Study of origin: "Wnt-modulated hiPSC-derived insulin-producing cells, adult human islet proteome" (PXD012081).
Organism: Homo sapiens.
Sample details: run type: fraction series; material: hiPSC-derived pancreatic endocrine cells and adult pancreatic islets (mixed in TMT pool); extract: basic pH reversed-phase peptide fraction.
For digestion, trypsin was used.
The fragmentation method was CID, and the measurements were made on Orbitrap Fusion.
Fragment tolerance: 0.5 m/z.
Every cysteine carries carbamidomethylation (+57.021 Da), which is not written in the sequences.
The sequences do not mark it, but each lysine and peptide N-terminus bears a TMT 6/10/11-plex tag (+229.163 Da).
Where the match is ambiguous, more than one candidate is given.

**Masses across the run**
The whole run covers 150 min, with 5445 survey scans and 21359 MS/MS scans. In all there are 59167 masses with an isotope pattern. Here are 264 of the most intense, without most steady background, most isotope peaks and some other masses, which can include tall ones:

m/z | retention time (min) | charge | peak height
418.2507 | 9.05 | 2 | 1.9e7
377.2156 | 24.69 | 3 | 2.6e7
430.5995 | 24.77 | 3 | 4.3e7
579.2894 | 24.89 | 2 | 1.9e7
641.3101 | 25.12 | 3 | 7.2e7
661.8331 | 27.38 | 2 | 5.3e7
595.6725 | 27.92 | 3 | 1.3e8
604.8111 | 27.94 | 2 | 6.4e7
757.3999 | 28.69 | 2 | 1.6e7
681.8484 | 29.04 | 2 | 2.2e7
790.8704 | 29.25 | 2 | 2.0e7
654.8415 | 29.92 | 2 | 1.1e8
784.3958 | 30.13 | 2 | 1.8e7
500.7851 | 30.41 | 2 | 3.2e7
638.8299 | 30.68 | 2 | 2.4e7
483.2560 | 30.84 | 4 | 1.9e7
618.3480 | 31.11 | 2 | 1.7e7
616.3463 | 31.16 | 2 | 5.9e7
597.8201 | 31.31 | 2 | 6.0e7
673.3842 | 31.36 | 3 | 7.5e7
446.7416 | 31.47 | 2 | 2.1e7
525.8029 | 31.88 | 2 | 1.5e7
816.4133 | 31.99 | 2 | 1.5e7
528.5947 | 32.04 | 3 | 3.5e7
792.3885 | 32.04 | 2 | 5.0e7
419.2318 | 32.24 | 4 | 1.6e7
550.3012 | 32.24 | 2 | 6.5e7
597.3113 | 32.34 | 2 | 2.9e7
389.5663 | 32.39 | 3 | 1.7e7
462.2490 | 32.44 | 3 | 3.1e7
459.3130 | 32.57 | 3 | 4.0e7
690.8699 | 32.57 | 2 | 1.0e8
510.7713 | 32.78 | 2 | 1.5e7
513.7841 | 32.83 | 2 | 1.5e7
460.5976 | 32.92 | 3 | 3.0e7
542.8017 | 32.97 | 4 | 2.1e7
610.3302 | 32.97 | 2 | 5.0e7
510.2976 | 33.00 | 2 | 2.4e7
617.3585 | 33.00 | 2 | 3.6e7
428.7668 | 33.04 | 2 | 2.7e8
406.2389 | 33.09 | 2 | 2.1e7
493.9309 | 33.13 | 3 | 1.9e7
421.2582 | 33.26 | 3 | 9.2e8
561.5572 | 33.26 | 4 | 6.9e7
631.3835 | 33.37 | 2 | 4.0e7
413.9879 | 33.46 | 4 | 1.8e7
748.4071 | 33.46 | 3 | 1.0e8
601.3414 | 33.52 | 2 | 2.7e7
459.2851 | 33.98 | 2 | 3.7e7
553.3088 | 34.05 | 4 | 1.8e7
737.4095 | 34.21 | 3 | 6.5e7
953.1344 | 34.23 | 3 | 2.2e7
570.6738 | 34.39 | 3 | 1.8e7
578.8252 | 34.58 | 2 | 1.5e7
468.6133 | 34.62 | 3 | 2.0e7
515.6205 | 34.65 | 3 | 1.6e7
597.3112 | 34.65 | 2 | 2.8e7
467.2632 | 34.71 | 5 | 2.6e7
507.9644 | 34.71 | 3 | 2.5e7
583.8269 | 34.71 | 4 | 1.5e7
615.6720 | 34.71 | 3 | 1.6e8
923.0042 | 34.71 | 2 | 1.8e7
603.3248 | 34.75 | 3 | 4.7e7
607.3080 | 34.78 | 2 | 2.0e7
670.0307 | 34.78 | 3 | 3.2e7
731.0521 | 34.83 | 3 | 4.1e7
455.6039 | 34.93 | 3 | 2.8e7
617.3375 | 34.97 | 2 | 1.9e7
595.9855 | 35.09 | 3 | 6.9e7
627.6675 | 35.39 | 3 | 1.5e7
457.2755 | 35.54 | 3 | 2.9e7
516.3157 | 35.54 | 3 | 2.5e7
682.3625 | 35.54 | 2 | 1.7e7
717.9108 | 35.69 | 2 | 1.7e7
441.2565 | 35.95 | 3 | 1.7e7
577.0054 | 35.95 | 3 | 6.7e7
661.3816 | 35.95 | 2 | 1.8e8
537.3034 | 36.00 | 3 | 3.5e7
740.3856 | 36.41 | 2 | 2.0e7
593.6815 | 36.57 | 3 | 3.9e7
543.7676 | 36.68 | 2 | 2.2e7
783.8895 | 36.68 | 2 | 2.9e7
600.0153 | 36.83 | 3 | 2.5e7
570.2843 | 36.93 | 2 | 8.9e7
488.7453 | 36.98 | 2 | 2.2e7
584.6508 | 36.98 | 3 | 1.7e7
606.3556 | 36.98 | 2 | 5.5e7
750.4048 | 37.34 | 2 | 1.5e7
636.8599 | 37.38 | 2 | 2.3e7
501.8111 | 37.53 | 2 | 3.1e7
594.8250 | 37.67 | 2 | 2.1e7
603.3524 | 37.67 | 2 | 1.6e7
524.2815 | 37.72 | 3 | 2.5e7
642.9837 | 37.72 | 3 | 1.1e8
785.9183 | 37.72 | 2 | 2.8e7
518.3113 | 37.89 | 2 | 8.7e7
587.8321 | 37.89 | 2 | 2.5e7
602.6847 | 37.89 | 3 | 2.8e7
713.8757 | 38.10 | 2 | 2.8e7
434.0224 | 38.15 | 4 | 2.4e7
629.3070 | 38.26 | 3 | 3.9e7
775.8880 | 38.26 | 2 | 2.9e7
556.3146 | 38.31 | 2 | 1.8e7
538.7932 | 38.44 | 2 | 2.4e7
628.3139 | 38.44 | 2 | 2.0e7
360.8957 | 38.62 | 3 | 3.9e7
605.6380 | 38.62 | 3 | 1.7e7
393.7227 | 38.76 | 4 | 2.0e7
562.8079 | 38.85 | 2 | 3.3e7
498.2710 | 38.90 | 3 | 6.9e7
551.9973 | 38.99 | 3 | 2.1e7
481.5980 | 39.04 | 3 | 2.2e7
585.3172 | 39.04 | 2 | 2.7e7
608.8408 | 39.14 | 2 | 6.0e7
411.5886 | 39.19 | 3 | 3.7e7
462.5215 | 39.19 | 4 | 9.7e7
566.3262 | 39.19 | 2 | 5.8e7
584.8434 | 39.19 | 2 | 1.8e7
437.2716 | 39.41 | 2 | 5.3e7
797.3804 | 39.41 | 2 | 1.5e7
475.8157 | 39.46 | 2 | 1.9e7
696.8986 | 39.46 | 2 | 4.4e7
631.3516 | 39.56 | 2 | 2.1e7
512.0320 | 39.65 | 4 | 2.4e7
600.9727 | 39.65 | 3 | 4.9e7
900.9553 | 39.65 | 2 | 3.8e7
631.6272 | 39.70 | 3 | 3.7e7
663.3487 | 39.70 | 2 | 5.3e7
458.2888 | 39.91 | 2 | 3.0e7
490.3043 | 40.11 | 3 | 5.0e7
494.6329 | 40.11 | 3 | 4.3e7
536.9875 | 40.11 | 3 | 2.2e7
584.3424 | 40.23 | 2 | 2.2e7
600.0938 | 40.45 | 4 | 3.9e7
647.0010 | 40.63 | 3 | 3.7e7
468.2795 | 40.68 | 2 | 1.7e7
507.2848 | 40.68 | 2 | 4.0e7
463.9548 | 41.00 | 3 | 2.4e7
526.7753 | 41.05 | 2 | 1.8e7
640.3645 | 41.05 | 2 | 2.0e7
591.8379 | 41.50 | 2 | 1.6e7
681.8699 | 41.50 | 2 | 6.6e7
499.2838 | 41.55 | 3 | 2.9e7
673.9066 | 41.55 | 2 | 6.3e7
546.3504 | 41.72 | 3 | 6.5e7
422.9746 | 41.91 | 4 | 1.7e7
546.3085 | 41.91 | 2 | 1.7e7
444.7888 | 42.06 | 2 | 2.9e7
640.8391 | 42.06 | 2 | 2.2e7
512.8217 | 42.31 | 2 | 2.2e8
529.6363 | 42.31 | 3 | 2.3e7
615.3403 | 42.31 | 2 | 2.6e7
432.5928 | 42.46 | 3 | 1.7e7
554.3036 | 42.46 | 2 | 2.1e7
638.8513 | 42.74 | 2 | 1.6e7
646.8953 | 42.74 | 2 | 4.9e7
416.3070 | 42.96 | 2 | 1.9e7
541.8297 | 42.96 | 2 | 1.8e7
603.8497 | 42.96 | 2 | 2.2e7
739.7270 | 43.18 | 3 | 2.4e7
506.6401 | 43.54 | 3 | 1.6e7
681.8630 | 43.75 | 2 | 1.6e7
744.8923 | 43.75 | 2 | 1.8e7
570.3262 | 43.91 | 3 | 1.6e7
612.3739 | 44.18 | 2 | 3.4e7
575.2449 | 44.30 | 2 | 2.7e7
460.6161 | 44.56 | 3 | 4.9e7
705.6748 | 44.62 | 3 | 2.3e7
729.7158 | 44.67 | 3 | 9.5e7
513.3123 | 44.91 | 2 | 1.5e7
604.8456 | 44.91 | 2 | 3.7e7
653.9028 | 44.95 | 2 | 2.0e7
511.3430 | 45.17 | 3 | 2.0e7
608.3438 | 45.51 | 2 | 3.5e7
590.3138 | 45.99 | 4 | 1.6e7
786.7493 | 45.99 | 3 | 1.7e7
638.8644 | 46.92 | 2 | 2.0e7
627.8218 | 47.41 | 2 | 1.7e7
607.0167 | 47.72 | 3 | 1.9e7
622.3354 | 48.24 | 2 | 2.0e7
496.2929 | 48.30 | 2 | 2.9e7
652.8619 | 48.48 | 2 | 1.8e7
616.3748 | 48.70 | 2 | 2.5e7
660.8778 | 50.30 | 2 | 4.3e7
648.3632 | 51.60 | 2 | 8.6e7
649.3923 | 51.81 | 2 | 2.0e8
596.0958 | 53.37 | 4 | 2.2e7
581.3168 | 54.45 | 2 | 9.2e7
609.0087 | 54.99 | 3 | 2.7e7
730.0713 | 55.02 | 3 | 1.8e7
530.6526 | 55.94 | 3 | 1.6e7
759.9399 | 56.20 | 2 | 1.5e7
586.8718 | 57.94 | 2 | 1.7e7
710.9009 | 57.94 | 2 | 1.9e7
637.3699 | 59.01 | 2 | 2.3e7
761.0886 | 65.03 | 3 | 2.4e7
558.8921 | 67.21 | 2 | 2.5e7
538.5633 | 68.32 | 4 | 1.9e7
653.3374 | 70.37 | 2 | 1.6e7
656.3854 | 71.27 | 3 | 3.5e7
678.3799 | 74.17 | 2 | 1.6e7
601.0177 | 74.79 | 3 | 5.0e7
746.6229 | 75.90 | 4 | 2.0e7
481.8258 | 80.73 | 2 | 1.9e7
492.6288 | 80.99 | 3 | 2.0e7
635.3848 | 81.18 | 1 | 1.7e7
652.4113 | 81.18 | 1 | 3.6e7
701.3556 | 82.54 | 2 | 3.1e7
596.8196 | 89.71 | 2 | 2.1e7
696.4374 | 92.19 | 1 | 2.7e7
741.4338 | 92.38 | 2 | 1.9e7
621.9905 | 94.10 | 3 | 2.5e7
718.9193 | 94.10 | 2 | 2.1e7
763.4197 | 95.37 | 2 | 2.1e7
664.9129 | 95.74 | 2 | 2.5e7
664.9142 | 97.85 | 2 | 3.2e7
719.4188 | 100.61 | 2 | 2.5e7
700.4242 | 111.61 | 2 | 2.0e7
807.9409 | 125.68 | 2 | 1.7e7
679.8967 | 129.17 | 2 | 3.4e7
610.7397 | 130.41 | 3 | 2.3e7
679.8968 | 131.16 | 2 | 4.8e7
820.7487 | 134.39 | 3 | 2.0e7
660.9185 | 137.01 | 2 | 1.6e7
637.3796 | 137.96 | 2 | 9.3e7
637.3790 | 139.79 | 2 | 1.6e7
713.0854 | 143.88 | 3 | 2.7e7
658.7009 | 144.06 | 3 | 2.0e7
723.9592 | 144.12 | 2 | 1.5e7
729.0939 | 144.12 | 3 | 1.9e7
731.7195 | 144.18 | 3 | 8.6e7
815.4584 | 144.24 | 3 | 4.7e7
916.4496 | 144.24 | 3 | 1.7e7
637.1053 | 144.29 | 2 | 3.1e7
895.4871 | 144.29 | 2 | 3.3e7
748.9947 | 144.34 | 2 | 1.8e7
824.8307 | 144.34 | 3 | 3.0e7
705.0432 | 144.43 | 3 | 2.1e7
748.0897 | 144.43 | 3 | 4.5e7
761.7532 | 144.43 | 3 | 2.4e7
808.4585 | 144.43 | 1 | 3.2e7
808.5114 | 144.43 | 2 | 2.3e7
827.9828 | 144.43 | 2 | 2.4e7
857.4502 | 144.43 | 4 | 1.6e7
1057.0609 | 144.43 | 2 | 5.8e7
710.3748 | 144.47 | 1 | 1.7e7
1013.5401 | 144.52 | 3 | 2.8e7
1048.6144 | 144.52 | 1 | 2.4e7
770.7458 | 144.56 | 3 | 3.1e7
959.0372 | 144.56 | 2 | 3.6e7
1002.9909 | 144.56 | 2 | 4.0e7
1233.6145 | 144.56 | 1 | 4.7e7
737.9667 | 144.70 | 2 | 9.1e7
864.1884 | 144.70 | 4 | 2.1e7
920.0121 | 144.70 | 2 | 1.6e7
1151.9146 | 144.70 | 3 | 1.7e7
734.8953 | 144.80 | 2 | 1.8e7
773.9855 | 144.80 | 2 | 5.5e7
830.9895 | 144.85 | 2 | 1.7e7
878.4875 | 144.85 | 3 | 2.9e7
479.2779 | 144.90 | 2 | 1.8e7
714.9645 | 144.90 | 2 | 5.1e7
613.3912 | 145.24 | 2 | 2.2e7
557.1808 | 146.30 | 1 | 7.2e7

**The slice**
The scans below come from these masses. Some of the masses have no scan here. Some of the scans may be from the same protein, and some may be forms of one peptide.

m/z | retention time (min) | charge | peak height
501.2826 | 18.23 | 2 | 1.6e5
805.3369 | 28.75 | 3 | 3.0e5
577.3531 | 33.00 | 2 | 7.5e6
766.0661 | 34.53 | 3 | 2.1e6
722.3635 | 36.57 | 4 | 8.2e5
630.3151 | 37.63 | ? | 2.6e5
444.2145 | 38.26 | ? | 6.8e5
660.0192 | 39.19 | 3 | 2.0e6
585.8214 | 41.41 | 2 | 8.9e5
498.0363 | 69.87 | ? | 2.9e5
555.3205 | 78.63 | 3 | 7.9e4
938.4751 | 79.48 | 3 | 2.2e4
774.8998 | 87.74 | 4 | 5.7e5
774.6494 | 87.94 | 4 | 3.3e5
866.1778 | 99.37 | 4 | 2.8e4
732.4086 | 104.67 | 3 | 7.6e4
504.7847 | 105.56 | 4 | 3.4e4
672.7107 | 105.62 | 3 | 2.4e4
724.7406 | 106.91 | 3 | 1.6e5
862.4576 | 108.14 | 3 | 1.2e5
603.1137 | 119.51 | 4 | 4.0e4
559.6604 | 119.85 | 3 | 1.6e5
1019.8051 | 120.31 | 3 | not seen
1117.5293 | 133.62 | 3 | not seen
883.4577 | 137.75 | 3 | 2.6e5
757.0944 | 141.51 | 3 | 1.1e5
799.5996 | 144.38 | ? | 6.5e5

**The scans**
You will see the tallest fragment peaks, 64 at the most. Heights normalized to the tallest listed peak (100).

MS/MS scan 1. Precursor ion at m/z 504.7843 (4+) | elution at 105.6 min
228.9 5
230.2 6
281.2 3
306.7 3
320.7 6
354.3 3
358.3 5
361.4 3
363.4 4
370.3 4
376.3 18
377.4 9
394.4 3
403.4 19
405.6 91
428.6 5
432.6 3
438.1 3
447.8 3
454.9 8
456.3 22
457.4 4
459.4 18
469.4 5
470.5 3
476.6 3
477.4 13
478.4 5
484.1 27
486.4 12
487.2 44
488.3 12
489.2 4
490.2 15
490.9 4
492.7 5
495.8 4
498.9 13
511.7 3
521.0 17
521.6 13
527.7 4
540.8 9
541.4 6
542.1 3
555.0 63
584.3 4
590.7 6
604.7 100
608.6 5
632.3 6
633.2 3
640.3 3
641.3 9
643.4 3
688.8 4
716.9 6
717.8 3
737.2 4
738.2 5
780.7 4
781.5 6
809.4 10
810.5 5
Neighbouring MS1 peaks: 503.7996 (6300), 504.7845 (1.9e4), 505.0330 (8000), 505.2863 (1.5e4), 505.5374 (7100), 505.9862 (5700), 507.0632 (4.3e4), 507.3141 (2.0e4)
Peak annotations:
mz,ion
456.3,y4
584.3,y5 +Q
641.3,y6 +G
809.4,y8 +PA
405.6,y8 2+
640.3,b3 +LCH
486.4,b6 2+ +IAF
555.0,b7 2+ +H
604.7,b8 2+ +V
403.4,b8 3+
459.4,b10 3+ +PA
521.0,b12 3+ +GQ
457.4,y4 isotope
810.5,y8 isotope
Proposed peptide: LCHIAFHVPAGQPLAR [99%]
Protein: 4-hydroxyphenylpyruvate dioxygenase-like protein (HPDL, Q96IR7)

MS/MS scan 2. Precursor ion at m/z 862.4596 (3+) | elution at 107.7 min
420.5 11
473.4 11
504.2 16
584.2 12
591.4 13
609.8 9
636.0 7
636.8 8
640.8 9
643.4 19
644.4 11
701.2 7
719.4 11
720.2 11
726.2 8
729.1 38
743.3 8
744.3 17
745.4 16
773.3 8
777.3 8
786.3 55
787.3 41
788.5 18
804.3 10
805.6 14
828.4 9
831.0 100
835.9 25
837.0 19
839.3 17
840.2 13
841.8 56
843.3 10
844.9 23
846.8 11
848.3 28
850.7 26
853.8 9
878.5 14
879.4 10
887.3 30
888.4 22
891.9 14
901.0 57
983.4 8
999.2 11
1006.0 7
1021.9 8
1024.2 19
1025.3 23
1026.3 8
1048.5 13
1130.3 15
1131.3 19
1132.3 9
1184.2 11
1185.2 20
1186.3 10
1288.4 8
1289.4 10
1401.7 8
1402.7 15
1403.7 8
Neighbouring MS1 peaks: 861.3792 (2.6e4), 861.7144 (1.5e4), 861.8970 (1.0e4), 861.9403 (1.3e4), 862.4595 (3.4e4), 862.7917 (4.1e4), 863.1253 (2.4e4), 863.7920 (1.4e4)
Peak annotations:
mz,ion
786.3,y8
887.3,y9 +T
1024.2,y10 +H
1184.2,y11 +C
643.4,b4
744.3,b5 +T
1288.4,b11
1401.7,b12 +I
701.2,b12 2+
726.2,b5-H2O
839.3,b6-H2O
636.0,b11-H2O 2+
Proposed peptide: SNIVTIGTDSAICHTPVVAGTSR [99%]
Protein: Extracellular matrix organizing protein FRAS1 (FRAS1, Q86XX4)

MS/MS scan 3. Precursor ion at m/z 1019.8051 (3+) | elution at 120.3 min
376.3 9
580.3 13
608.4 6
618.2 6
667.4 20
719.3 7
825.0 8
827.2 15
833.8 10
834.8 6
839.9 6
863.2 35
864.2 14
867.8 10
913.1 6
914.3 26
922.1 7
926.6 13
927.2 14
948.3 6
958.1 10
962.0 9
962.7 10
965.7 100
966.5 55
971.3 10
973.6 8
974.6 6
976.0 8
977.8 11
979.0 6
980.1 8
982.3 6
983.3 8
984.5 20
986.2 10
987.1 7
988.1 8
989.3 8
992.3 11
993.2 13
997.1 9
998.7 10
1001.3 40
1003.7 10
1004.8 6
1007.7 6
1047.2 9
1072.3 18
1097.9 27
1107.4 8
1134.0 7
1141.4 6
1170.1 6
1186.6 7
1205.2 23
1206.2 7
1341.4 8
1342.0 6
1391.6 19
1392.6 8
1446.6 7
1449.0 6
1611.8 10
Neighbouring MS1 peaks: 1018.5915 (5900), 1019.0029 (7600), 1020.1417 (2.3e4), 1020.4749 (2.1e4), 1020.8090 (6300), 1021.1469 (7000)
Peak annotations:
mz,ion
376.3,y1 +K
580.3,y3 +GF
667.4,y4 +S
827.2,y5 +C
914.3,y6 +S
608.4,y9 2+ +SLT
1446.6,y11 +CA
833.8,y13 2+ +GY
927.2,y15 2+ +N[+0.9840]A
962.7,y16 2+ +A
1097.9,y19 2+ +PSS
1141.4,y20 2+ +S
1170.1,y21 2+ +G
618.2,b3 +SWD
719.3,b4 +T
863.2,b6 +GS
1047.2,b8 +PS
1205.2,b10 +SA
1391.6,b12 +N[+0.9840]A
1611.8,b14 +GY
922.1,b16 2+ +CA
965.7,b17 2+ +S
1072.3,b19 2+ +LT
1341.4,b24 2+
825.0,y13-H2O 2+
864.2,b6 isotope
1206.2,b10 isotope
1392.6,b12 isotope
Proposed peptide: SWDTGSPSSAN[+0.9840]AGYCASLTSCSGFK [85%]
Protein: Lithostathine-1-beta (REG1B, P48304)

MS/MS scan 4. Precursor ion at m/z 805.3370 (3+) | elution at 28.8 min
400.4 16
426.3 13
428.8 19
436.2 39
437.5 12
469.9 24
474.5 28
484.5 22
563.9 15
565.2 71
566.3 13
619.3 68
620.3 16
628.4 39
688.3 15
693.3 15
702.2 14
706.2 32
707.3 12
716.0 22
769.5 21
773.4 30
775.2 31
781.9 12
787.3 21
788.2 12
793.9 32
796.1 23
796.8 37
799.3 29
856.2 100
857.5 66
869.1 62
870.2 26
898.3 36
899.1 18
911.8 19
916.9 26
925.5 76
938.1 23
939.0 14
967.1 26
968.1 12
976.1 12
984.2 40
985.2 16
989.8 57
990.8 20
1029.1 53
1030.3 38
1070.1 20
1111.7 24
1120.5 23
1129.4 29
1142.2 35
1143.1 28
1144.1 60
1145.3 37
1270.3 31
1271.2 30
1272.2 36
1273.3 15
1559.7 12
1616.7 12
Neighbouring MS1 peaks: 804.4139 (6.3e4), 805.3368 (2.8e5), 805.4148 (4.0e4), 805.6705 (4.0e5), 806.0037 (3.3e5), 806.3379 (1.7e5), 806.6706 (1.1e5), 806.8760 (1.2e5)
Peak annotations:
mz,ion
436.2,y3 +CTR
565.2,y4 +E
702.2,y5 +H
856.2,y7 +GP
984.2,y8 +Q
1144.1,y9 +C
1272.2,y10 +Q
693.3,y11 2+ +L
773.4,y12 2+ +C
898.3,y14 2+ +SY
619.3,b3 +NCD
706.2,b4 +S
869.1,b5 +Y
1029.1,b6 +C
1142.2,b7 +L
1270.3,b8 +Q
716.0,b9 2+ +C
925.5,b13 2+
989.8,b14 2+ +E
1070.1,b15 2+ +C
1120.5,b16 2+ +T
566.3,y4 isotope
620.3,b3 isotope
707.3,b4 isotope
870.2,b5 isotope
985.2,y8 isotope
1143.1,b7 isotope
1145.3,y9 isotope
1271.2,b8 isotope
1273.3,y10 isotope
Proposed peptide: NCDSYCLQCQGPHECTR [99%]
Protein: Extracellular matrix organizing protein FRAS1 (FRAS1, Q86XX4)

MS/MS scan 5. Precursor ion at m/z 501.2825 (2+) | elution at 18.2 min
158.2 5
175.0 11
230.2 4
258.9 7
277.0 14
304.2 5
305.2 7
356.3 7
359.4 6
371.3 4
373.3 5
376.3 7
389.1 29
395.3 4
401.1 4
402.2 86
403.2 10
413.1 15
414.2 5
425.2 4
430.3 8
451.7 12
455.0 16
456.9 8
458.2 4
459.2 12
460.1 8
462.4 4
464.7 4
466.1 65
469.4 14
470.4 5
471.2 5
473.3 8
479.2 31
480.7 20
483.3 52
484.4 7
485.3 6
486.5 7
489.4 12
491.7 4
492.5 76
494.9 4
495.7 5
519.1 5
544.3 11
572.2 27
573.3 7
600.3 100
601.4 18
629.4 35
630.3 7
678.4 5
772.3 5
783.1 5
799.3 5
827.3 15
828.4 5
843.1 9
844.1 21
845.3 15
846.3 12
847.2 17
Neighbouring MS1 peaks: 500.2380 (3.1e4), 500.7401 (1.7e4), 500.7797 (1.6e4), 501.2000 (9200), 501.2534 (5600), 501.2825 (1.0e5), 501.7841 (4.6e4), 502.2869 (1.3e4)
Peak annotations:
mz,ion
175.0,y1 +R
373.3,y3 +PT
430.3,y4 +G
600.3,y6 +GI
402.2,b2 +GD
459.2,b3 +G
572.2,b4 +I
629.4,b5 +G
827.3,b7 +PT
413.1,y4-NH3
544.3,a4
492.5,precursor-H2O 2+
403.2,b2 isotope
414.2,y4-NH3 isotope
573.3,b4 isotope
601.4,y6 isotope
630.3,b5 isotope
828.4,b7 isotope
Proposed peptide: GDGIGPTR [98%]
Protein: Protein PRRC2A (PRRC2A, P48634)

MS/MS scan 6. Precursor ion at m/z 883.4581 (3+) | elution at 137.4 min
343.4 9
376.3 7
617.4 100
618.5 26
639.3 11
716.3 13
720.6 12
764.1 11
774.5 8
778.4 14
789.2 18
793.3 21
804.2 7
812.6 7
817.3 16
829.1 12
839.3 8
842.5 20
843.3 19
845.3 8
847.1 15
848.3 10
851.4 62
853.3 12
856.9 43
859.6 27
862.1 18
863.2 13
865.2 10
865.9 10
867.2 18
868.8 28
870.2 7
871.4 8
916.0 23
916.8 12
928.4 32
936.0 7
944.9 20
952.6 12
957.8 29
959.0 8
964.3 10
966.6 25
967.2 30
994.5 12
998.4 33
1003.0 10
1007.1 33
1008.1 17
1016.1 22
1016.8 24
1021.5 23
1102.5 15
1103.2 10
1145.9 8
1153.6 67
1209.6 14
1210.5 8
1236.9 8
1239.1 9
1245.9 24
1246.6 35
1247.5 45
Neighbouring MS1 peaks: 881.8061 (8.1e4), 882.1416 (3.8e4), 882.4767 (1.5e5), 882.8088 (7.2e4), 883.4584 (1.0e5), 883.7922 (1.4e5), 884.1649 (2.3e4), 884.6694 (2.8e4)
Peak annotations:
mz,ion
376.3,y1 +K
617.4,y4 +PGS
716.3,y5 +V
817.3,y6 +T
720.6,y11 2+
764.1,y12 2+ +S
928.4,y16 2+
1021.5,y18 2+ +GE
1103.2,y19 2+ +Y
1153.6,y20 2+ +T
343.4,b1 +I
793.3,b5
1209.6,b10
967.2,b16 2+
1016.8,b17 2+ +V
618.5,y4 isotope
1210.5,b10 isotope
Proposed peptide: ITYGETGGNSPVQEFTVPGSK, carrying a sodium ion in place of a proton (+21.982 Da) at an undetermined site [90%]
Protein: Fibronectin (FN1, P02751)

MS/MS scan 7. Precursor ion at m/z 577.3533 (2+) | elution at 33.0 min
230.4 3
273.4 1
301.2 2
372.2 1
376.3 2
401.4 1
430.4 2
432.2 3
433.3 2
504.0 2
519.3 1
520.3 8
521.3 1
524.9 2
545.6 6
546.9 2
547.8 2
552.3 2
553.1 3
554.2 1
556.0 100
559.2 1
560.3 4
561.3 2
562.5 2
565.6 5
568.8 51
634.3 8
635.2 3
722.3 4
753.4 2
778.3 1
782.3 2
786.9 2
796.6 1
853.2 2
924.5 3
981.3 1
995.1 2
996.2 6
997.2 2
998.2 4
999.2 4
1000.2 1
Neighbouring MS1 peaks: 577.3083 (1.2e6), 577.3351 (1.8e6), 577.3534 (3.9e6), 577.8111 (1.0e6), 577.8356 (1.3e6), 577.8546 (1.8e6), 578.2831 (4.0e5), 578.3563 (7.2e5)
Peak annotations: nothing assigned
Proposed peptide: no confident match

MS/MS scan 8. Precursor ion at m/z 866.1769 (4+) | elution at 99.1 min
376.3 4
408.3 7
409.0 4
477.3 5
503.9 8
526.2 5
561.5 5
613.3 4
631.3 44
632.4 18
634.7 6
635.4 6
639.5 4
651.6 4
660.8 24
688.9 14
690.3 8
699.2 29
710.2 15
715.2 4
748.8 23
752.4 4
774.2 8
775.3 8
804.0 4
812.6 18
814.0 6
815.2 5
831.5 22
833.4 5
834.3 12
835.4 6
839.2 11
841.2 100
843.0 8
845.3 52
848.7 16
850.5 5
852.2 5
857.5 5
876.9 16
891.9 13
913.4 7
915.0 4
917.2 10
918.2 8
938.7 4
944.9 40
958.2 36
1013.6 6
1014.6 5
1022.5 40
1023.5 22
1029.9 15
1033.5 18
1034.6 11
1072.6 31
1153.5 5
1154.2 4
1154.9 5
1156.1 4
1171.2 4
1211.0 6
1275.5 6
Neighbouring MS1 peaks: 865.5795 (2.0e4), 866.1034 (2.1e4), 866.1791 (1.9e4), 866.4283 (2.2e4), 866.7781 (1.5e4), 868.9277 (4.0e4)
Peak annotations:
mz,ion
376.3,y1 +K
477.3,y2 +T
503.9,y6 2+
699.2,y9 2+ +QFD
812.6,y11 2+ +QV
841.2,y12 2+ +G
876.9,y13 2+ +A
958.2,y14 2+ +Y
1022.5,y15 2+ +E
1153.5,y17 2+ +YV
1211.0,y18 2+ +D
944.9,y22 3+
631.3,b4
913.4,b7 +PGQ
891.9,b14 2+
1033.5,b17 2+ +GQV
1171.2,b19 2+ +QF
613.3,b4-H2O
632.4,b4 isotope
Proposed peptide: VSSQPGQQDYVEYAGQVQFDEREDTK [99%]
Protein: a variant or close relative of Extracellular matrix organizing protein FRAS1 (FRAS1, Q86XX4)

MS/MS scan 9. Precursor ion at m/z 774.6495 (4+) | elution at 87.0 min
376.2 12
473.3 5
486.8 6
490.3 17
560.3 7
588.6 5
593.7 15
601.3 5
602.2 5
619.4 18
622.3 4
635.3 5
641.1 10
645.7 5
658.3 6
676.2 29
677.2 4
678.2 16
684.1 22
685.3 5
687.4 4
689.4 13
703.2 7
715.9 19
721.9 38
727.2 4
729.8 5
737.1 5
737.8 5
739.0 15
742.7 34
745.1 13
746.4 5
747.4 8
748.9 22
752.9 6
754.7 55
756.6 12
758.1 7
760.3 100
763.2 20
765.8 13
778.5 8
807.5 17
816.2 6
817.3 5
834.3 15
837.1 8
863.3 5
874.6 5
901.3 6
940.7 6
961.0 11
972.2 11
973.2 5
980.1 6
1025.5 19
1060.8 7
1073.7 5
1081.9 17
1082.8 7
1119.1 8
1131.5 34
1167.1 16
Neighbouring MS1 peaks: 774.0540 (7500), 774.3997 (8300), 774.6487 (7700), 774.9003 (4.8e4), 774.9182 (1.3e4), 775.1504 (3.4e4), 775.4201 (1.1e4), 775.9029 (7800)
Peak annotations:
mz,ion
376.2,y1 +K
490.3,y2 +N
619.4,y3 +E
676.2,y4 +G
763.2,y5 +S
834.3,y6 +A
901.3,b7
689.4,b12 2+
1025.5,b16 2+
1081.9,b17 2+ +L
1131.5,b18 2+ +V
1167.1,b19 2+ +A
473.3,y2-NH3
601.3,y3-H2O
658.3,y4-H2O
961.0,b15 2+ or y14 2+
677.2,y4 isotope
Proposed peptide: DGPGETDAFGNSEGKELVASGENK [99%]
Protein: Glutaminase kidney isoform, mitochondrial (GLS, O94925)

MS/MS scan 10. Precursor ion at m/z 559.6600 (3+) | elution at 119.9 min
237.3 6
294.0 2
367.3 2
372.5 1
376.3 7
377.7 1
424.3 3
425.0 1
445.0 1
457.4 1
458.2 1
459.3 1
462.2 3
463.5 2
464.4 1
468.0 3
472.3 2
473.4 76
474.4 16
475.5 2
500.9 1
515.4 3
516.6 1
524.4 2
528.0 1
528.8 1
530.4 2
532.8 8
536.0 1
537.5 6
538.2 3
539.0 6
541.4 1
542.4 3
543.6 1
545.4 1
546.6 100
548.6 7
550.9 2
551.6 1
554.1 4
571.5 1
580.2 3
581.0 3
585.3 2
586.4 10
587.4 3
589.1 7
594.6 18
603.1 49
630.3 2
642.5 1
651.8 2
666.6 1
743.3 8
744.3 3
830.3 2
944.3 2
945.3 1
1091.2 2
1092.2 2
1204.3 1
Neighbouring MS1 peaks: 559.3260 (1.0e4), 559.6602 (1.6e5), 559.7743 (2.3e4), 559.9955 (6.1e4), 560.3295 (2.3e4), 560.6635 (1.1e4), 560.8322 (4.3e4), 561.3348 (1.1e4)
Peak annotations:
mz,ion
376.3,y1 +K
473.4,y2 +P
237.3,y2 2+
586.4,y3 +L
294.0,y3 2+
424.3,y5 2+ +NM[+15.9949]
468.0,y6 2+ +S
630.3,b4
743.3,b5 +L
546.6,b8 2+ +SNM[+15.9949]
603.1,b9 2+ +L
515.4,y7-H2O 2+
550.9,y8-H2O 2+
537.5,b8-H2O 2+
474.4,y2 isotope
587.4,y3 isotope
744.3,b5 isotope
Proposed peptide: DLTALSNM[+15.9949]LPK [99%]
Protein: Aminopeptidase N (ANPEP, P15144)

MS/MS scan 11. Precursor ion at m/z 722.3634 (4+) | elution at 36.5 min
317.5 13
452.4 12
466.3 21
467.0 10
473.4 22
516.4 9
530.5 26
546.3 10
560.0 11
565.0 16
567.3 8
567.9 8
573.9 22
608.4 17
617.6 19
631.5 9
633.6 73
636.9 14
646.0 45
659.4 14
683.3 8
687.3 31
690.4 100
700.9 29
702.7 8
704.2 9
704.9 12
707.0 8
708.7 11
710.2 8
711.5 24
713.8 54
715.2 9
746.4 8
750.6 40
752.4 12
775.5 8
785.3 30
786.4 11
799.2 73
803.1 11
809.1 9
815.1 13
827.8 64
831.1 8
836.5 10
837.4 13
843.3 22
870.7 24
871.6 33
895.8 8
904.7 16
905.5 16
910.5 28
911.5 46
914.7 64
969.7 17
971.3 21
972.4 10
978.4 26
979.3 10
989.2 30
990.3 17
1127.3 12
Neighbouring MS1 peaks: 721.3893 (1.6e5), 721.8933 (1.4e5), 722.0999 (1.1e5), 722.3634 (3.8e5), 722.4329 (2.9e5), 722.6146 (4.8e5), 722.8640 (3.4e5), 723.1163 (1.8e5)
Peak annotations:
mz,ion
750.6,y13 2+
799.2,y14 2+ +P
827.8,y15 2+ +G
914.7,y17 2+ +SS
978.4,y18 2+ +Q
466.3,b6 2+
530.5,b7 2+ +Q
617.6,b9 2+ +SS
646.0,b10 2+ +G
815.1,b14 2+
633.6,b16 3+ +LR
746.4,y6-H2O or b19 3+
989.2,y8 or b17-H2O 2+
Proposed peptide: ERESAEQSSGPGPSLRPQNSTTWR [99%]
Protein: Protein PRRC2A (PRRC2A, P48634)

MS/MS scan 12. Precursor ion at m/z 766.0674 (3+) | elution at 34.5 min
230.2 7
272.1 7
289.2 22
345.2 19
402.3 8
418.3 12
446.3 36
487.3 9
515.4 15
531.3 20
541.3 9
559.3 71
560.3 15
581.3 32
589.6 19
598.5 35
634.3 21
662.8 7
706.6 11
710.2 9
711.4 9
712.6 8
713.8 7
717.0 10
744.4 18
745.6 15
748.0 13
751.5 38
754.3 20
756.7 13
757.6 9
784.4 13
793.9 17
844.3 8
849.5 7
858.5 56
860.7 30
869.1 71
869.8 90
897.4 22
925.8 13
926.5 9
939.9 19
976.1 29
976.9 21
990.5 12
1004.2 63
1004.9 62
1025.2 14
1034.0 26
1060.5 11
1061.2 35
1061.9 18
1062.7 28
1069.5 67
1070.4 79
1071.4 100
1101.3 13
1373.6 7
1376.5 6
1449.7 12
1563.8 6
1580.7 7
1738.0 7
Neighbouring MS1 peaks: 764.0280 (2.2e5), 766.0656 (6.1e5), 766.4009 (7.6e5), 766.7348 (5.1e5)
Peak annotations:
mz,ion
289.2,y2 +NR
581.3,y4 +YE
710.2,y5 +E
598.5,y7 2+ +QK
662.8,y8 2+ +E
706.6,y9 2+ +S
756.7,y10 2+ +T
1738.0,y12 +PQ
869.8,y12 2+
926.5,y13 2+ +I
976.9,y14 2+ +T
345.2,b1 +D
446.3,b2 +T
559.3,b3 +I
784.4,b5 +PQ
793.9,b10 2+
858.5,b11 2+ +E
939.9,b12 2+ +Y
1004.9,b13 2+ +E
1061.9,b14 2+ +N
272.1,y2-NH3
748.0,y10-H2O 2+
860.7,y12-H2O 2+
541.3,b3-H2O
849.5,b11-H2O 2+
531.3,a3
418.3,y3 or a2
560.3,b3 isotope
Proposed peptide: DTIPQTSEQKEYENR [99%]
Protein: Synergin gamma (SYNRG, Q9UMZ2)

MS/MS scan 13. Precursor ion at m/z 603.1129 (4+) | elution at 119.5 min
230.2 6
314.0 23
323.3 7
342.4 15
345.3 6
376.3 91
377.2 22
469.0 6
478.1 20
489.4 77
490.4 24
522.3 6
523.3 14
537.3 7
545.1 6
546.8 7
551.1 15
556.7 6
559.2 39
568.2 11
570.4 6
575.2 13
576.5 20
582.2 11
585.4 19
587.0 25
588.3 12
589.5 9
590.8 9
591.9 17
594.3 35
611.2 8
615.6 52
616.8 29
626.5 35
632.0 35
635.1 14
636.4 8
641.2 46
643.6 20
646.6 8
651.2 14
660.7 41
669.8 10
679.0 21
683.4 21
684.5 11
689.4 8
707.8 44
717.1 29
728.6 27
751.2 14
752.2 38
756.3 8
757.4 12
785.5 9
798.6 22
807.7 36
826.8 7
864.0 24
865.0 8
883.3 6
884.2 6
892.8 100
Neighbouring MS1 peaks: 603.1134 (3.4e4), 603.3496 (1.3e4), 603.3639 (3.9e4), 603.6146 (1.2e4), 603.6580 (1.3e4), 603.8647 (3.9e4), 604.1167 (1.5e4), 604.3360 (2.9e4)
Peak annotations:
mz,ion
376.3,y1 +K
489.4,y2 +I
626.5,y3 +H
314.0,y3 2+
683.4,y4 +G
342.4,y4 2+
590.8,y9 2+
689.4,y15 3+
345.3,b1 +D
575.2,b3 +TE
559.2,b6 2+ +LAK
615.6,b7 2+ +L
728.6,b9 2+ +PE
757.4,b10 2+ +G
807.7,b11 2+ +T
864.0,b12 2+ +L
892.8,b13 2+ +G
641.2,b14 3+ +H
679.0,b15 3+ +I
798.6,b11-H2O 2+
377.2,y1 isotope
490.4,y2 isotope
684.5,y4 isotope
Proposed peptide: DTELAKLPEGTLGHIK [99%]
Protein: Patatin-like phospholipase domain-containing protein 6 (PNPLA6, Q8IY17)

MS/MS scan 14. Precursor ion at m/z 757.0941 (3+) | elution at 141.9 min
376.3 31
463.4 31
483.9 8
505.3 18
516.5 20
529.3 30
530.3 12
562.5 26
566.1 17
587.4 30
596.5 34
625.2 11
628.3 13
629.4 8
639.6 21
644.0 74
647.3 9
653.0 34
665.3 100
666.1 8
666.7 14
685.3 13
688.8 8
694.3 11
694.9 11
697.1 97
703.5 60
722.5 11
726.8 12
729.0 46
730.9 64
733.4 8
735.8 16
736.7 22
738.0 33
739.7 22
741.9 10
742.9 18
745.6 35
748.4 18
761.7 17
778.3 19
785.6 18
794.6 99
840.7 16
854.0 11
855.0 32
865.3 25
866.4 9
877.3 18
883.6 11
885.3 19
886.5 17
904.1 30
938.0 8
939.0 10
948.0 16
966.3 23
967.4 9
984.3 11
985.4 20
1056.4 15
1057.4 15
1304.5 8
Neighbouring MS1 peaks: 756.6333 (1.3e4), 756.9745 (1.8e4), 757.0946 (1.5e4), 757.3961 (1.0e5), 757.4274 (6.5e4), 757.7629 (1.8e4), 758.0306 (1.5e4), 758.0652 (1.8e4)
Peak annotations:
mz,ion
376.3,y1 +K
463.4,y2 +S
562.5,y3 +V
748.4,y4 +W
516.5,b5 2+
566.1,b6 2+ +V
639.6,b7 2+ +F
697.1,b8 2+ +D
761.7,b9 2+ +E
904.1,b11 2+ +WV
745.6,a3
Proposed peptide: VKSEEVFDEWVSK [98%]
Protein: Oxysterol-binding protein-related protein 3 (OSBPL3, Q9H4L5)

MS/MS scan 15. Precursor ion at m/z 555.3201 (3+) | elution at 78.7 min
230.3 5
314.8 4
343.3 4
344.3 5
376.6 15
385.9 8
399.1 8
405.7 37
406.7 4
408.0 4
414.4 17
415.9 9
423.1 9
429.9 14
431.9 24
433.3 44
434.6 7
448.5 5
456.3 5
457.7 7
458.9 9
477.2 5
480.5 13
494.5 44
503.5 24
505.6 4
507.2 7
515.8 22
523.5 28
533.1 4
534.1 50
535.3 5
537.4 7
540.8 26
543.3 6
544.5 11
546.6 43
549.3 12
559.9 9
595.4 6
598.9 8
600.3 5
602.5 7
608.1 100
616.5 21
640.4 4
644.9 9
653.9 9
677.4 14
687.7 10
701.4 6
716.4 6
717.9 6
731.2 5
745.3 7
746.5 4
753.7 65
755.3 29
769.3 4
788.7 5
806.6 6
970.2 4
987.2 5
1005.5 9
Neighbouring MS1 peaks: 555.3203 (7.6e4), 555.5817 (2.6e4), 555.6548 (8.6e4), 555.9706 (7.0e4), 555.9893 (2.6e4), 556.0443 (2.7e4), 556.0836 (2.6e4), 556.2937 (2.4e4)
Peak annotations:
mz,ion
376.6,y1 +K
433.3,y2 +G
546.6,y3 +L
677.4,y4 +M
806.6,y5 +E
343.3,b1 +L
314.8,b3 2+ +RE
429.9,b5 2+ +TE
494.5,b6 2+ +E
559.9,b7 2+ +M
616.5,b8 2+ +L
644.9,b9 2+ +G
Proposed peptide: LRETEEMLGK [99%]
Protein: Charged multivesicular body protein 4c (CHMP4C, Q96CF2)

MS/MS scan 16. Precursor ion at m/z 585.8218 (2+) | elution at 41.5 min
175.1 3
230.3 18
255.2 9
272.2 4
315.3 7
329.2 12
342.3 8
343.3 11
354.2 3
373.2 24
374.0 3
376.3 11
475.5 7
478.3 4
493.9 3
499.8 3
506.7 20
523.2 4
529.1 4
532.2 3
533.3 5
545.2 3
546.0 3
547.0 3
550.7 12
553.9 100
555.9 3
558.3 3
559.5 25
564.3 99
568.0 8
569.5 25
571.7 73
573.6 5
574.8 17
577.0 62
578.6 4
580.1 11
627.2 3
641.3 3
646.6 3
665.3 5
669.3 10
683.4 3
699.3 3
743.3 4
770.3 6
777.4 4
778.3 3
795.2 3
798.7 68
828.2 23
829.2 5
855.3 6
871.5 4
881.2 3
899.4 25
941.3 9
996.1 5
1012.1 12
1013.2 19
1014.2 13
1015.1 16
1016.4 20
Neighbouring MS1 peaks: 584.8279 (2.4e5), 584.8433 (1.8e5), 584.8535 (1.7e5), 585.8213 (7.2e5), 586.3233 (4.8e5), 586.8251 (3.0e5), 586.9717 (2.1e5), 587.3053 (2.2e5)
Peak annotations:
mz,ion
175.1,y1 +R
272.2,y2 +P
373.2,y3 +T
665.3,y5 +YE
828.2,y6 +Y
343.3,b1 +L
669.3,b3 +YY
899.4,b5 +ET
255.2,y2-NH3
315.3,a1
478.3,a2
871.5,a5
577.0,precursor-H2O 2+
374.0,y3 isotope
829.2,y6 isotope
Proposed peptide: LYYETPR [90%] or LYTYEPR [5%]
Another sequence also explains some of the peaks.
Protein: Zinc finger TRAF-type-containing protein 1 (ZFTRAF1, P0DTL6)

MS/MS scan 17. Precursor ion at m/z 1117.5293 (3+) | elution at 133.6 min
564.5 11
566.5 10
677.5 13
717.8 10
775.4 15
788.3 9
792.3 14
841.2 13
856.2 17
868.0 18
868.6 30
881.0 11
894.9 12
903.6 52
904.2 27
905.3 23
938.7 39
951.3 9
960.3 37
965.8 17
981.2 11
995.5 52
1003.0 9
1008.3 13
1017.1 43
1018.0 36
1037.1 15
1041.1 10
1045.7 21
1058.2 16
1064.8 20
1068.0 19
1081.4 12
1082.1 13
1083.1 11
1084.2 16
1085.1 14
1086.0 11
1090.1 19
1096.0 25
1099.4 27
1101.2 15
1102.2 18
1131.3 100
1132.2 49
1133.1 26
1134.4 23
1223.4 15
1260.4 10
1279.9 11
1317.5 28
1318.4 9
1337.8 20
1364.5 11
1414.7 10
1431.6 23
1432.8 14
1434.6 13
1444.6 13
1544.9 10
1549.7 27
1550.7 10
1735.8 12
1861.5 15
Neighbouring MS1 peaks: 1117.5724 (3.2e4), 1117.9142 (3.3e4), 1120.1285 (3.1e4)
Peak annotations:
mz,ion
792.3,y5
1131.3,y8 +PEL
1260.4,y9 +E
1317.5,y10 +G
1431.6,y11 +N
1544.9,y12 +L
856.2,b6
1434.6,b11
717.8,b11 2+
868.6,b14 2+ +DGE
903.6,b15 2+ +A
960.3,b16 2+ +L
1017.1,b17 2+ +N
1045.7,b18 2+ +G
1223.4,b21 2+ +EPE
1279.9,b22 2+ +L
1337.8,b23 2+ +D
1444.6,b25 2+ +LT
894.9,b15-H2O 2+
951.3,b16-H2O 2+
1008.3,b17-H2O 2+
775.4,b12 2+ or y5-NH3
1132.2,y8 isotope
1318.4,y10 isotope
1432.8,y11 isotope
Proposed peptide: LHGGFDSDCSEDGEALNGEPELDLTSK [99%]
Protein: GTP-binding protein 1 (GTPBP1, O00178)

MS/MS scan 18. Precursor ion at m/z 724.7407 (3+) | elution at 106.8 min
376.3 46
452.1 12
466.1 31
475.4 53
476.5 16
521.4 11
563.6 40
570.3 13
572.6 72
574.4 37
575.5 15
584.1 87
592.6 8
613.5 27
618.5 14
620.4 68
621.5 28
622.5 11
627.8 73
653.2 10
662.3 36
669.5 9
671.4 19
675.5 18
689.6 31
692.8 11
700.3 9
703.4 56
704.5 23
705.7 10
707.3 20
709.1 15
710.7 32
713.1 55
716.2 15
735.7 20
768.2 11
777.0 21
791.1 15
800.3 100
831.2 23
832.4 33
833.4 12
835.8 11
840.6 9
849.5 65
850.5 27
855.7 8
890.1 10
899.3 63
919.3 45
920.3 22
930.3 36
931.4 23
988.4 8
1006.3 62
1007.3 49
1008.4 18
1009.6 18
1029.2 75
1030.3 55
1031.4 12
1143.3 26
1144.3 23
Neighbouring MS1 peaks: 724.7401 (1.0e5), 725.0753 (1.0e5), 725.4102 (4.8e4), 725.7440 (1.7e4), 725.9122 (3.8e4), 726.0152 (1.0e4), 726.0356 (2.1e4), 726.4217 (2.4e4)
Peak annotations:
mz,ion
376.3,y1 +K
475.4,y2 +V
574.4,y3 +V
703.4,y4 +E
832.4,y5 +E
919.3,y6 +S
1006.3,y7 +S
572.6,y8 2+ +H
777.0,y12 2+
620.4,b4
831.2,b6 +PN
930.3,b7 +V
584.1,b9 2+ +VH
627.8,b10 2+ +S
735.7,b12 2+ +SE
800.3,b13 2+ +E
849.5,b14 2+ +V
899.3,b15 2+ +V
890.1,b15-H2O 2+
476.5,y2 isotope
575.5,y3 isotope
621.5,b4 isotope
704.5,y4 isotope
833.4,y5 isotope
920.3,y6 isotope
931.4,b7 isotope
1007.3,y7 isotope
Proposed peptide: SGFVPNVVHSSEEVVK [99%]
Protein: Ras-related protein Rab-39B (RAB39B, Q96DA2)

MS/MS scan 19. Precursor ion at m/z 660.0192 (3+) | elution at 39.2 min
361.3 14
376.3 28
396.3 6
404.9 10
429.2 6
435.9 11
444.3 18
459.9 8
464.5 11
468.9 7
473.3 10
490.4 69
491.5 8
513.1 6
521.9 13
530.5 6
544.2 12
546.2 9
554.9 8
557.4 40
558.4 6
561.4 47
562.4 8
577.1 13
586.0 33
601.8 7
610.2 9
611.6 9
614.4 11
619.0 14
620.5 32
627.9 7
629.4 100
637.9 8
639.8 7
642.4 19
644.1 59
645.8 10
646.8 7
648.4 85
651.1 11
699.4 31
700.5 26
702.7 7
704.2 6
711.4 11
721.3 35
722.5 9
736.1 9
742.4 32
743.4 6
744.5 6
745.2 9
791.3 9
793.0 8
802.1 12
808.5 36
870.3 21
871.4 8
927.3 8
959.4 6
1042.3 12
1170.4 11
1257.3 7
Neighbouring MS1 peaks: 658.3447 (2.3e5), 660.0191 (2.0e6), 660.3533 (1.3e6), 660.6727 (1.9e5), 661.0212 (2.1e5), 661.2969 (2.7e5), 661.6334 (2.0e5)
Peak annotations:
mz,ion
376.3,y1 +K
490.4,y2 +N
561.4,y3 +A
721.3,y4 +C
361.3,y4 2+
808.5,y5 +S
404.9,y5 2+
468.9,y6 2+ +Q
554.9,y8 2+ +GD
619.0,y9 2+ +Q
711.4,y11 2+ +GQ
444.3,b2 +TI
557.4,b3 +I
614.4,b4 +G
742.4,b5 +Q
464.5,b7 2+ +QG
521.9,b8 2+ +D
586.0,b9 2+ +Q
629.4,b10 2+ +S
745.2,b12 2+ +CA
802.1,b13 2+ +N
473.3,y2-NH3
620.5,b10-H2O 2+
736.1,b12-H2O 2+
793.0,b13-H2O 2+
491.5,y2 isotope
558.4,b3 isotope
562.4,y3 isotope
722.5,y4 isotope
743.4,b5 isotope
Proposed peptide: TIIGQQGDQSCANK [99%]
Protein: Replication factor C subunit 1 (RFC1, P35251)

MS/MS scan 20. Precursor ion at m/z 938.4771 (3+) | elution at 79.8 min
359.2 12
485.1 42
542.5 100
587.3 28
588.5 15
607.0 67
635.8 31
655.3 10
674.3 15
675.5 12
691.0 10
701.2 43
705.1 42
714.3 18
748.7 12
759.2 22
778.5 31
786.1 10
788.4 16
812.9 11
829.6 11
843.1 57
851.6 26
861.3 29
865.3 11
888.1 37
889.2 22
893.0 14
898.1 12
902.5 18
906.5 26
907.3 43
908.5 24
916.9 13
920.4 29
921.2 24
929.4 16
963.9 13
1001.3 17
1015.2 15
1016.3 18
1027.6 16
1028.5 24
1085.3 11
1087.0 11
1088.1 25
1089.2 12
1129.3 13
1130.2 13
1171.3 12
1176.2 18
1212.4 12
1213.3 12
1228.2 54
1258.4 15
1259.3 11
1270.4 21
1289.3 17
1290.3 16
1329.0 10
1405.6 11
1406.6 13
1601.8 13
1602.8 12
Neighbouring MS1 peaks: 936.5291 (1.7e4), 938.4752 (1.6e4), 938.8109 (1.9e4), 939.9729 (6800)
Peak annotations:
mz,ion
359.2,y3 +PSR
759.2,y7
888.1,y8 +E
1001.3,y9 +I
1129.3,y10 +Q
1258.4,y11 +E
1405.6,y12 +F
1601.8,y14 +PV
587.3,b1 +K
485.1,b4 2+ +HED
542.5,b5 2+ +D
1212.4,b6 +E
607.0,b6 2+
655.3,b7 2+ +P
705.1,b8 2+ +V
778.5,b9 2+ +F
843.1,b10 2+ +E
907.3,b11 2+ +Q
963.9,b12 2+ +I
1085.3,b14 2+ +EN
1171.3,b16 2+ +TA
1228.2,b17 2+ +N
851.6,b18 3+ +P
898.1,b11-H2O 2+
889.2,y8 isotope
1259.3,y11 isotope
1602.8,y14 isotope
Proposed peptide: KHEDDEPVFEQIENTANPSR [99%]
Protein: Zinc finger MYM-type protein 2 (ZMYM2, Q9UBW7)

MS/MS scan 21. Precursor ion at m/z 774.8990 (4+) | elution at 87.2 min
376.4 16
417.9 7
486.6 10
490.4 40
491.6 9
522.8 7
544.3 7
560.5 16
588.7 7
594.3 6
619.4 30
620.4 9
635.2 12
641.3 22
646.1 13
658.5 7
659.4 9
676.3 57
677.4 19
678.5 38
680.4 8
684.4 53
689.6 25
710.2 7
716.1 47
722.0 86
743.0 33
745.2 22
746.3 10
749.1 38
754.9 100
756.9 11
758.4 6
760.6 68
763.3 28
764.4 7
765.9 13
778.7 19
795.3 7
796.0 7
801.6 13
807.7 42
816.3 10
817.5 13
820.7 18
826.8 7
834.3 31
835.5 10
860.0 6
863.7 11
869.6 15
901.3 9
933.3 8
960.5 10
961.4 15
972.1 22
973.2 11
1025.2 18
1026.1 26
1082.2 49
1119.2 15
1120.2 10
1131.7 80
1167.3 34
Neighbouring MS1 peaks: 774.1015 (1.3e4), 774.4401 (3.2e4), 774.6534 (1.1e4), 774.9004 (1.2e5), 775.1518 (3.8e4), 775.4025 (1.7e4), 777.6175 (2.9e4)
Peak annotations:
mz,ion
376.4,y1 +K
490.4,y2 +N
619.4,y3 +E
676.3,y4 +G
763.3,y5 +S
834.3,y6 +A
417.9,y6 2+
933.3,y7 +V
860.0,y12 2+
960.5,y14 2+ +NS
901.3,b7
689.6,b12 2+
961.4,b15 2+ +EGK
1082.2,b17 2+ +EL
1131.7,b18 2+ +V
1167.3,b19 2+ +A
816.3,y6-H2O
680.4,b12-H2O 2+
491.6,y2 isotope
620.4,y3 isotope
677.4,y4 isotope
764.4,y5 isotope
835.5,y6 isotope
Proposed peptide: DGPGETDAFGNSEGKELVASGENK picked at isotope +1 [98%]
Protein: Glutaminase kidney isoform, mitochondrial (GLS, O94925)

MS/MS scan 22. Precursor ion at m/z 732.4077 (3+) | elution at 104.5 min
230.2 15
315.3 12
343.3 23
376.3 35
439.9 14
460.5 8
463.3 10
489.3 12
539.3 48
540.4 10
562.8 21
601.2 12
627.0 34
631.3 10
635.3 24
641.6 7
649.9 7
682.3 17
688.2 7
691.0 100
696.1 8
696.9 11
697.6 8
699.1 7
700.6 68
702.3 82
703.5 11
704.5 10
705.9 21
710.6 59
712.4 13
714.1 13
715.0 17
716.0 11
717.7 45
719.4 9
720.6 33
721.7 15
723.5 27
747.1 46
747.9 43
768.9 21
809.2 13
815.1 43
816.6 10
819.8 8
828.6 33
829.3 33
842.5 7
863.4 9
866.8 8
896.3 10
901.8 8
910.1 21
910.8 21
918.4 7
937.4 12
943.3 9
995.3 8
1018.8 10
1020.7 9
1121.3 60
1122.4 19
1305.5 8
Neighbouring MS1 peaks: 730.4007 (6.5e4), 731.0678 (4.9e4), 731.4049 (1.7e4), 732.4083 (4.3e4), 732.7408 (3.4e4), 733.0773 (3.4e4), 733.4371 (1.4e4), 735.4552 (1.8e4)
Peak annotations:
mz,ion
376.3,y1 +K
539.3,y2 +Y
702.3,y3 +Y
943.3,y5 +QL
601.2,y7 2+ +EQ
815.1,y11 2+
696.1,b4
809.2,b5 +L
896.3,b6 +S
562.8,b8 2+ +VE
627.0,b9 2+ +Q
691.0,b10 2+ +Q
747.1,b11 2+ +L
828.6,b12 2+ +Y
489.3,b7-H2O 2+
819.8,b12-H2O 2+
540.4,y2 isotope
703.5,y3 isotope
Proposed peptide: SIHELSVEQQLYYK [99%]
Protein: Transcription initiation factor TFIID subunit 6 (TAF6, P49848)

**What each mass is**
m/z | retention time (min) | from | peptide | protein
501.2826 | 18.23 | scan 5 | GDGIGPTR | PRRC2A
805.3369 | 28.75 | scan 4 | NCDSYCLQCQGPHECTR | FRAS1
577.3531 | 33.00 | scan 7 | unassigned | -
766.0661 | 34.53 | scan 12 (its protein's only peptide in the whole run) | DTIPQTSEQKEYENR | SYNRG (rests on one peptide)
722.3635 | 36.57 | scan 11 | ERESAEQSSGPGPSLRPQNSTTWR | PRRC2A
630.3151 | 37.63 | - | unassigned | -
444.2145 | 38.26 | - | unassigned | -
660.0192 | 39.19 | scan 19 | TIIGQQGDQSCANK | RFC1
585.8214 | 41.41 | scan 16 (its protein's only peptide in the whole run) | LYYETPR | ZFTRAF1 (rests on one peptide)
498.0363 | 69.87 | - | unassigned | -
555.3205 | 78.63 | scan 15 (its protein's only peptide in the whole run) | LRETEEMLGK | CHMP4C (rests on one peptide)
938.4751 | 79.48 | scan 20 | KHEDDEPVFEQIENTANPSR | ZMYM2
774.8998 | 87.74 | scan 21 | DGPGETDAFGNSEGKELVASGENK picked at isotope +1 | GLS
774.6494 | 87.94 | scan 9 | DGPGETDAFGNSEGKELVASGENK | GLS
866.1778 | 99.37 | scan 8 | VSSQPGQQDYVEYAGQVQFDEREDTK | a variant or close relative of FRAS1
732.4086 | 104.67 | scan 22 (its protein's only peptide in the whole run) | SIHELSVEQQLYYK | TAF6 (rests on one peptide)
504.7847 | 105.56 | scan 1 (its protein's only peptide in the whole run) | LCHIAFHVPAGQPLAR | HPDL (rests on one peptide)
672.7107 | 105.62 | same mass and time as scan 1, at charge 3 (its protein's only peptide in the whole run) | LCHIAFHVPAGQPLAR | HPDL (rests on one peptide)
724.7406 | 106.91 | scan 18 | SGFVPNVVHSSEEVVK | RAB39B
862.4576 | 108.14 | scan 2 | SNIVTIGTDSAICHTPVVAGTSR | FRAS1
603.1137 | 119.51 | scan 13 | DTELAKLPEGTLGHIK | PNPLA6
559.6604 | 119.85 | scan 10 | DLTALSNM[+15.9949]LPK | ANPEP
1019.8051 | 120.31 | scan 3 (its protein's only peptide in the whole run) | SWDTGSPSSAN[+0.9840]AGYCASLTSCSGFK | REG1B (rests on one peptide)
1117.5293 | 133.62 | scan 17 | LHGGFDSDCSEDGEALNGEPELDLTSK | GTPBP1
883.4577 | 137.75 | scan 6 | ITYGETGGNSPVQEFTVPGSK with a sodium ion in place of a proton (+21.982 Da); the site is not settled | FN1
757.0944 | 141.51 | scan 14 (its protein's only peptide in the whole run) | VKSEEVFDEWVSK | OSBPL3 (rests on one peptide)
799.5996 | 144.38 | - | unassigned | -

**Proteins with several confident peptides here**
- Scans 2, 4 and 8: 3 peptides of Extracellular matrix organizing protein FRAS1 (FRAS1, Q86XX4) or of its close relatives.
- Scans 5 and 11: 2 peptides of Protein PRRC2A (PRRC2A, P48634). These scans cover residues 185-208 and 620-627 of its 2157 residues.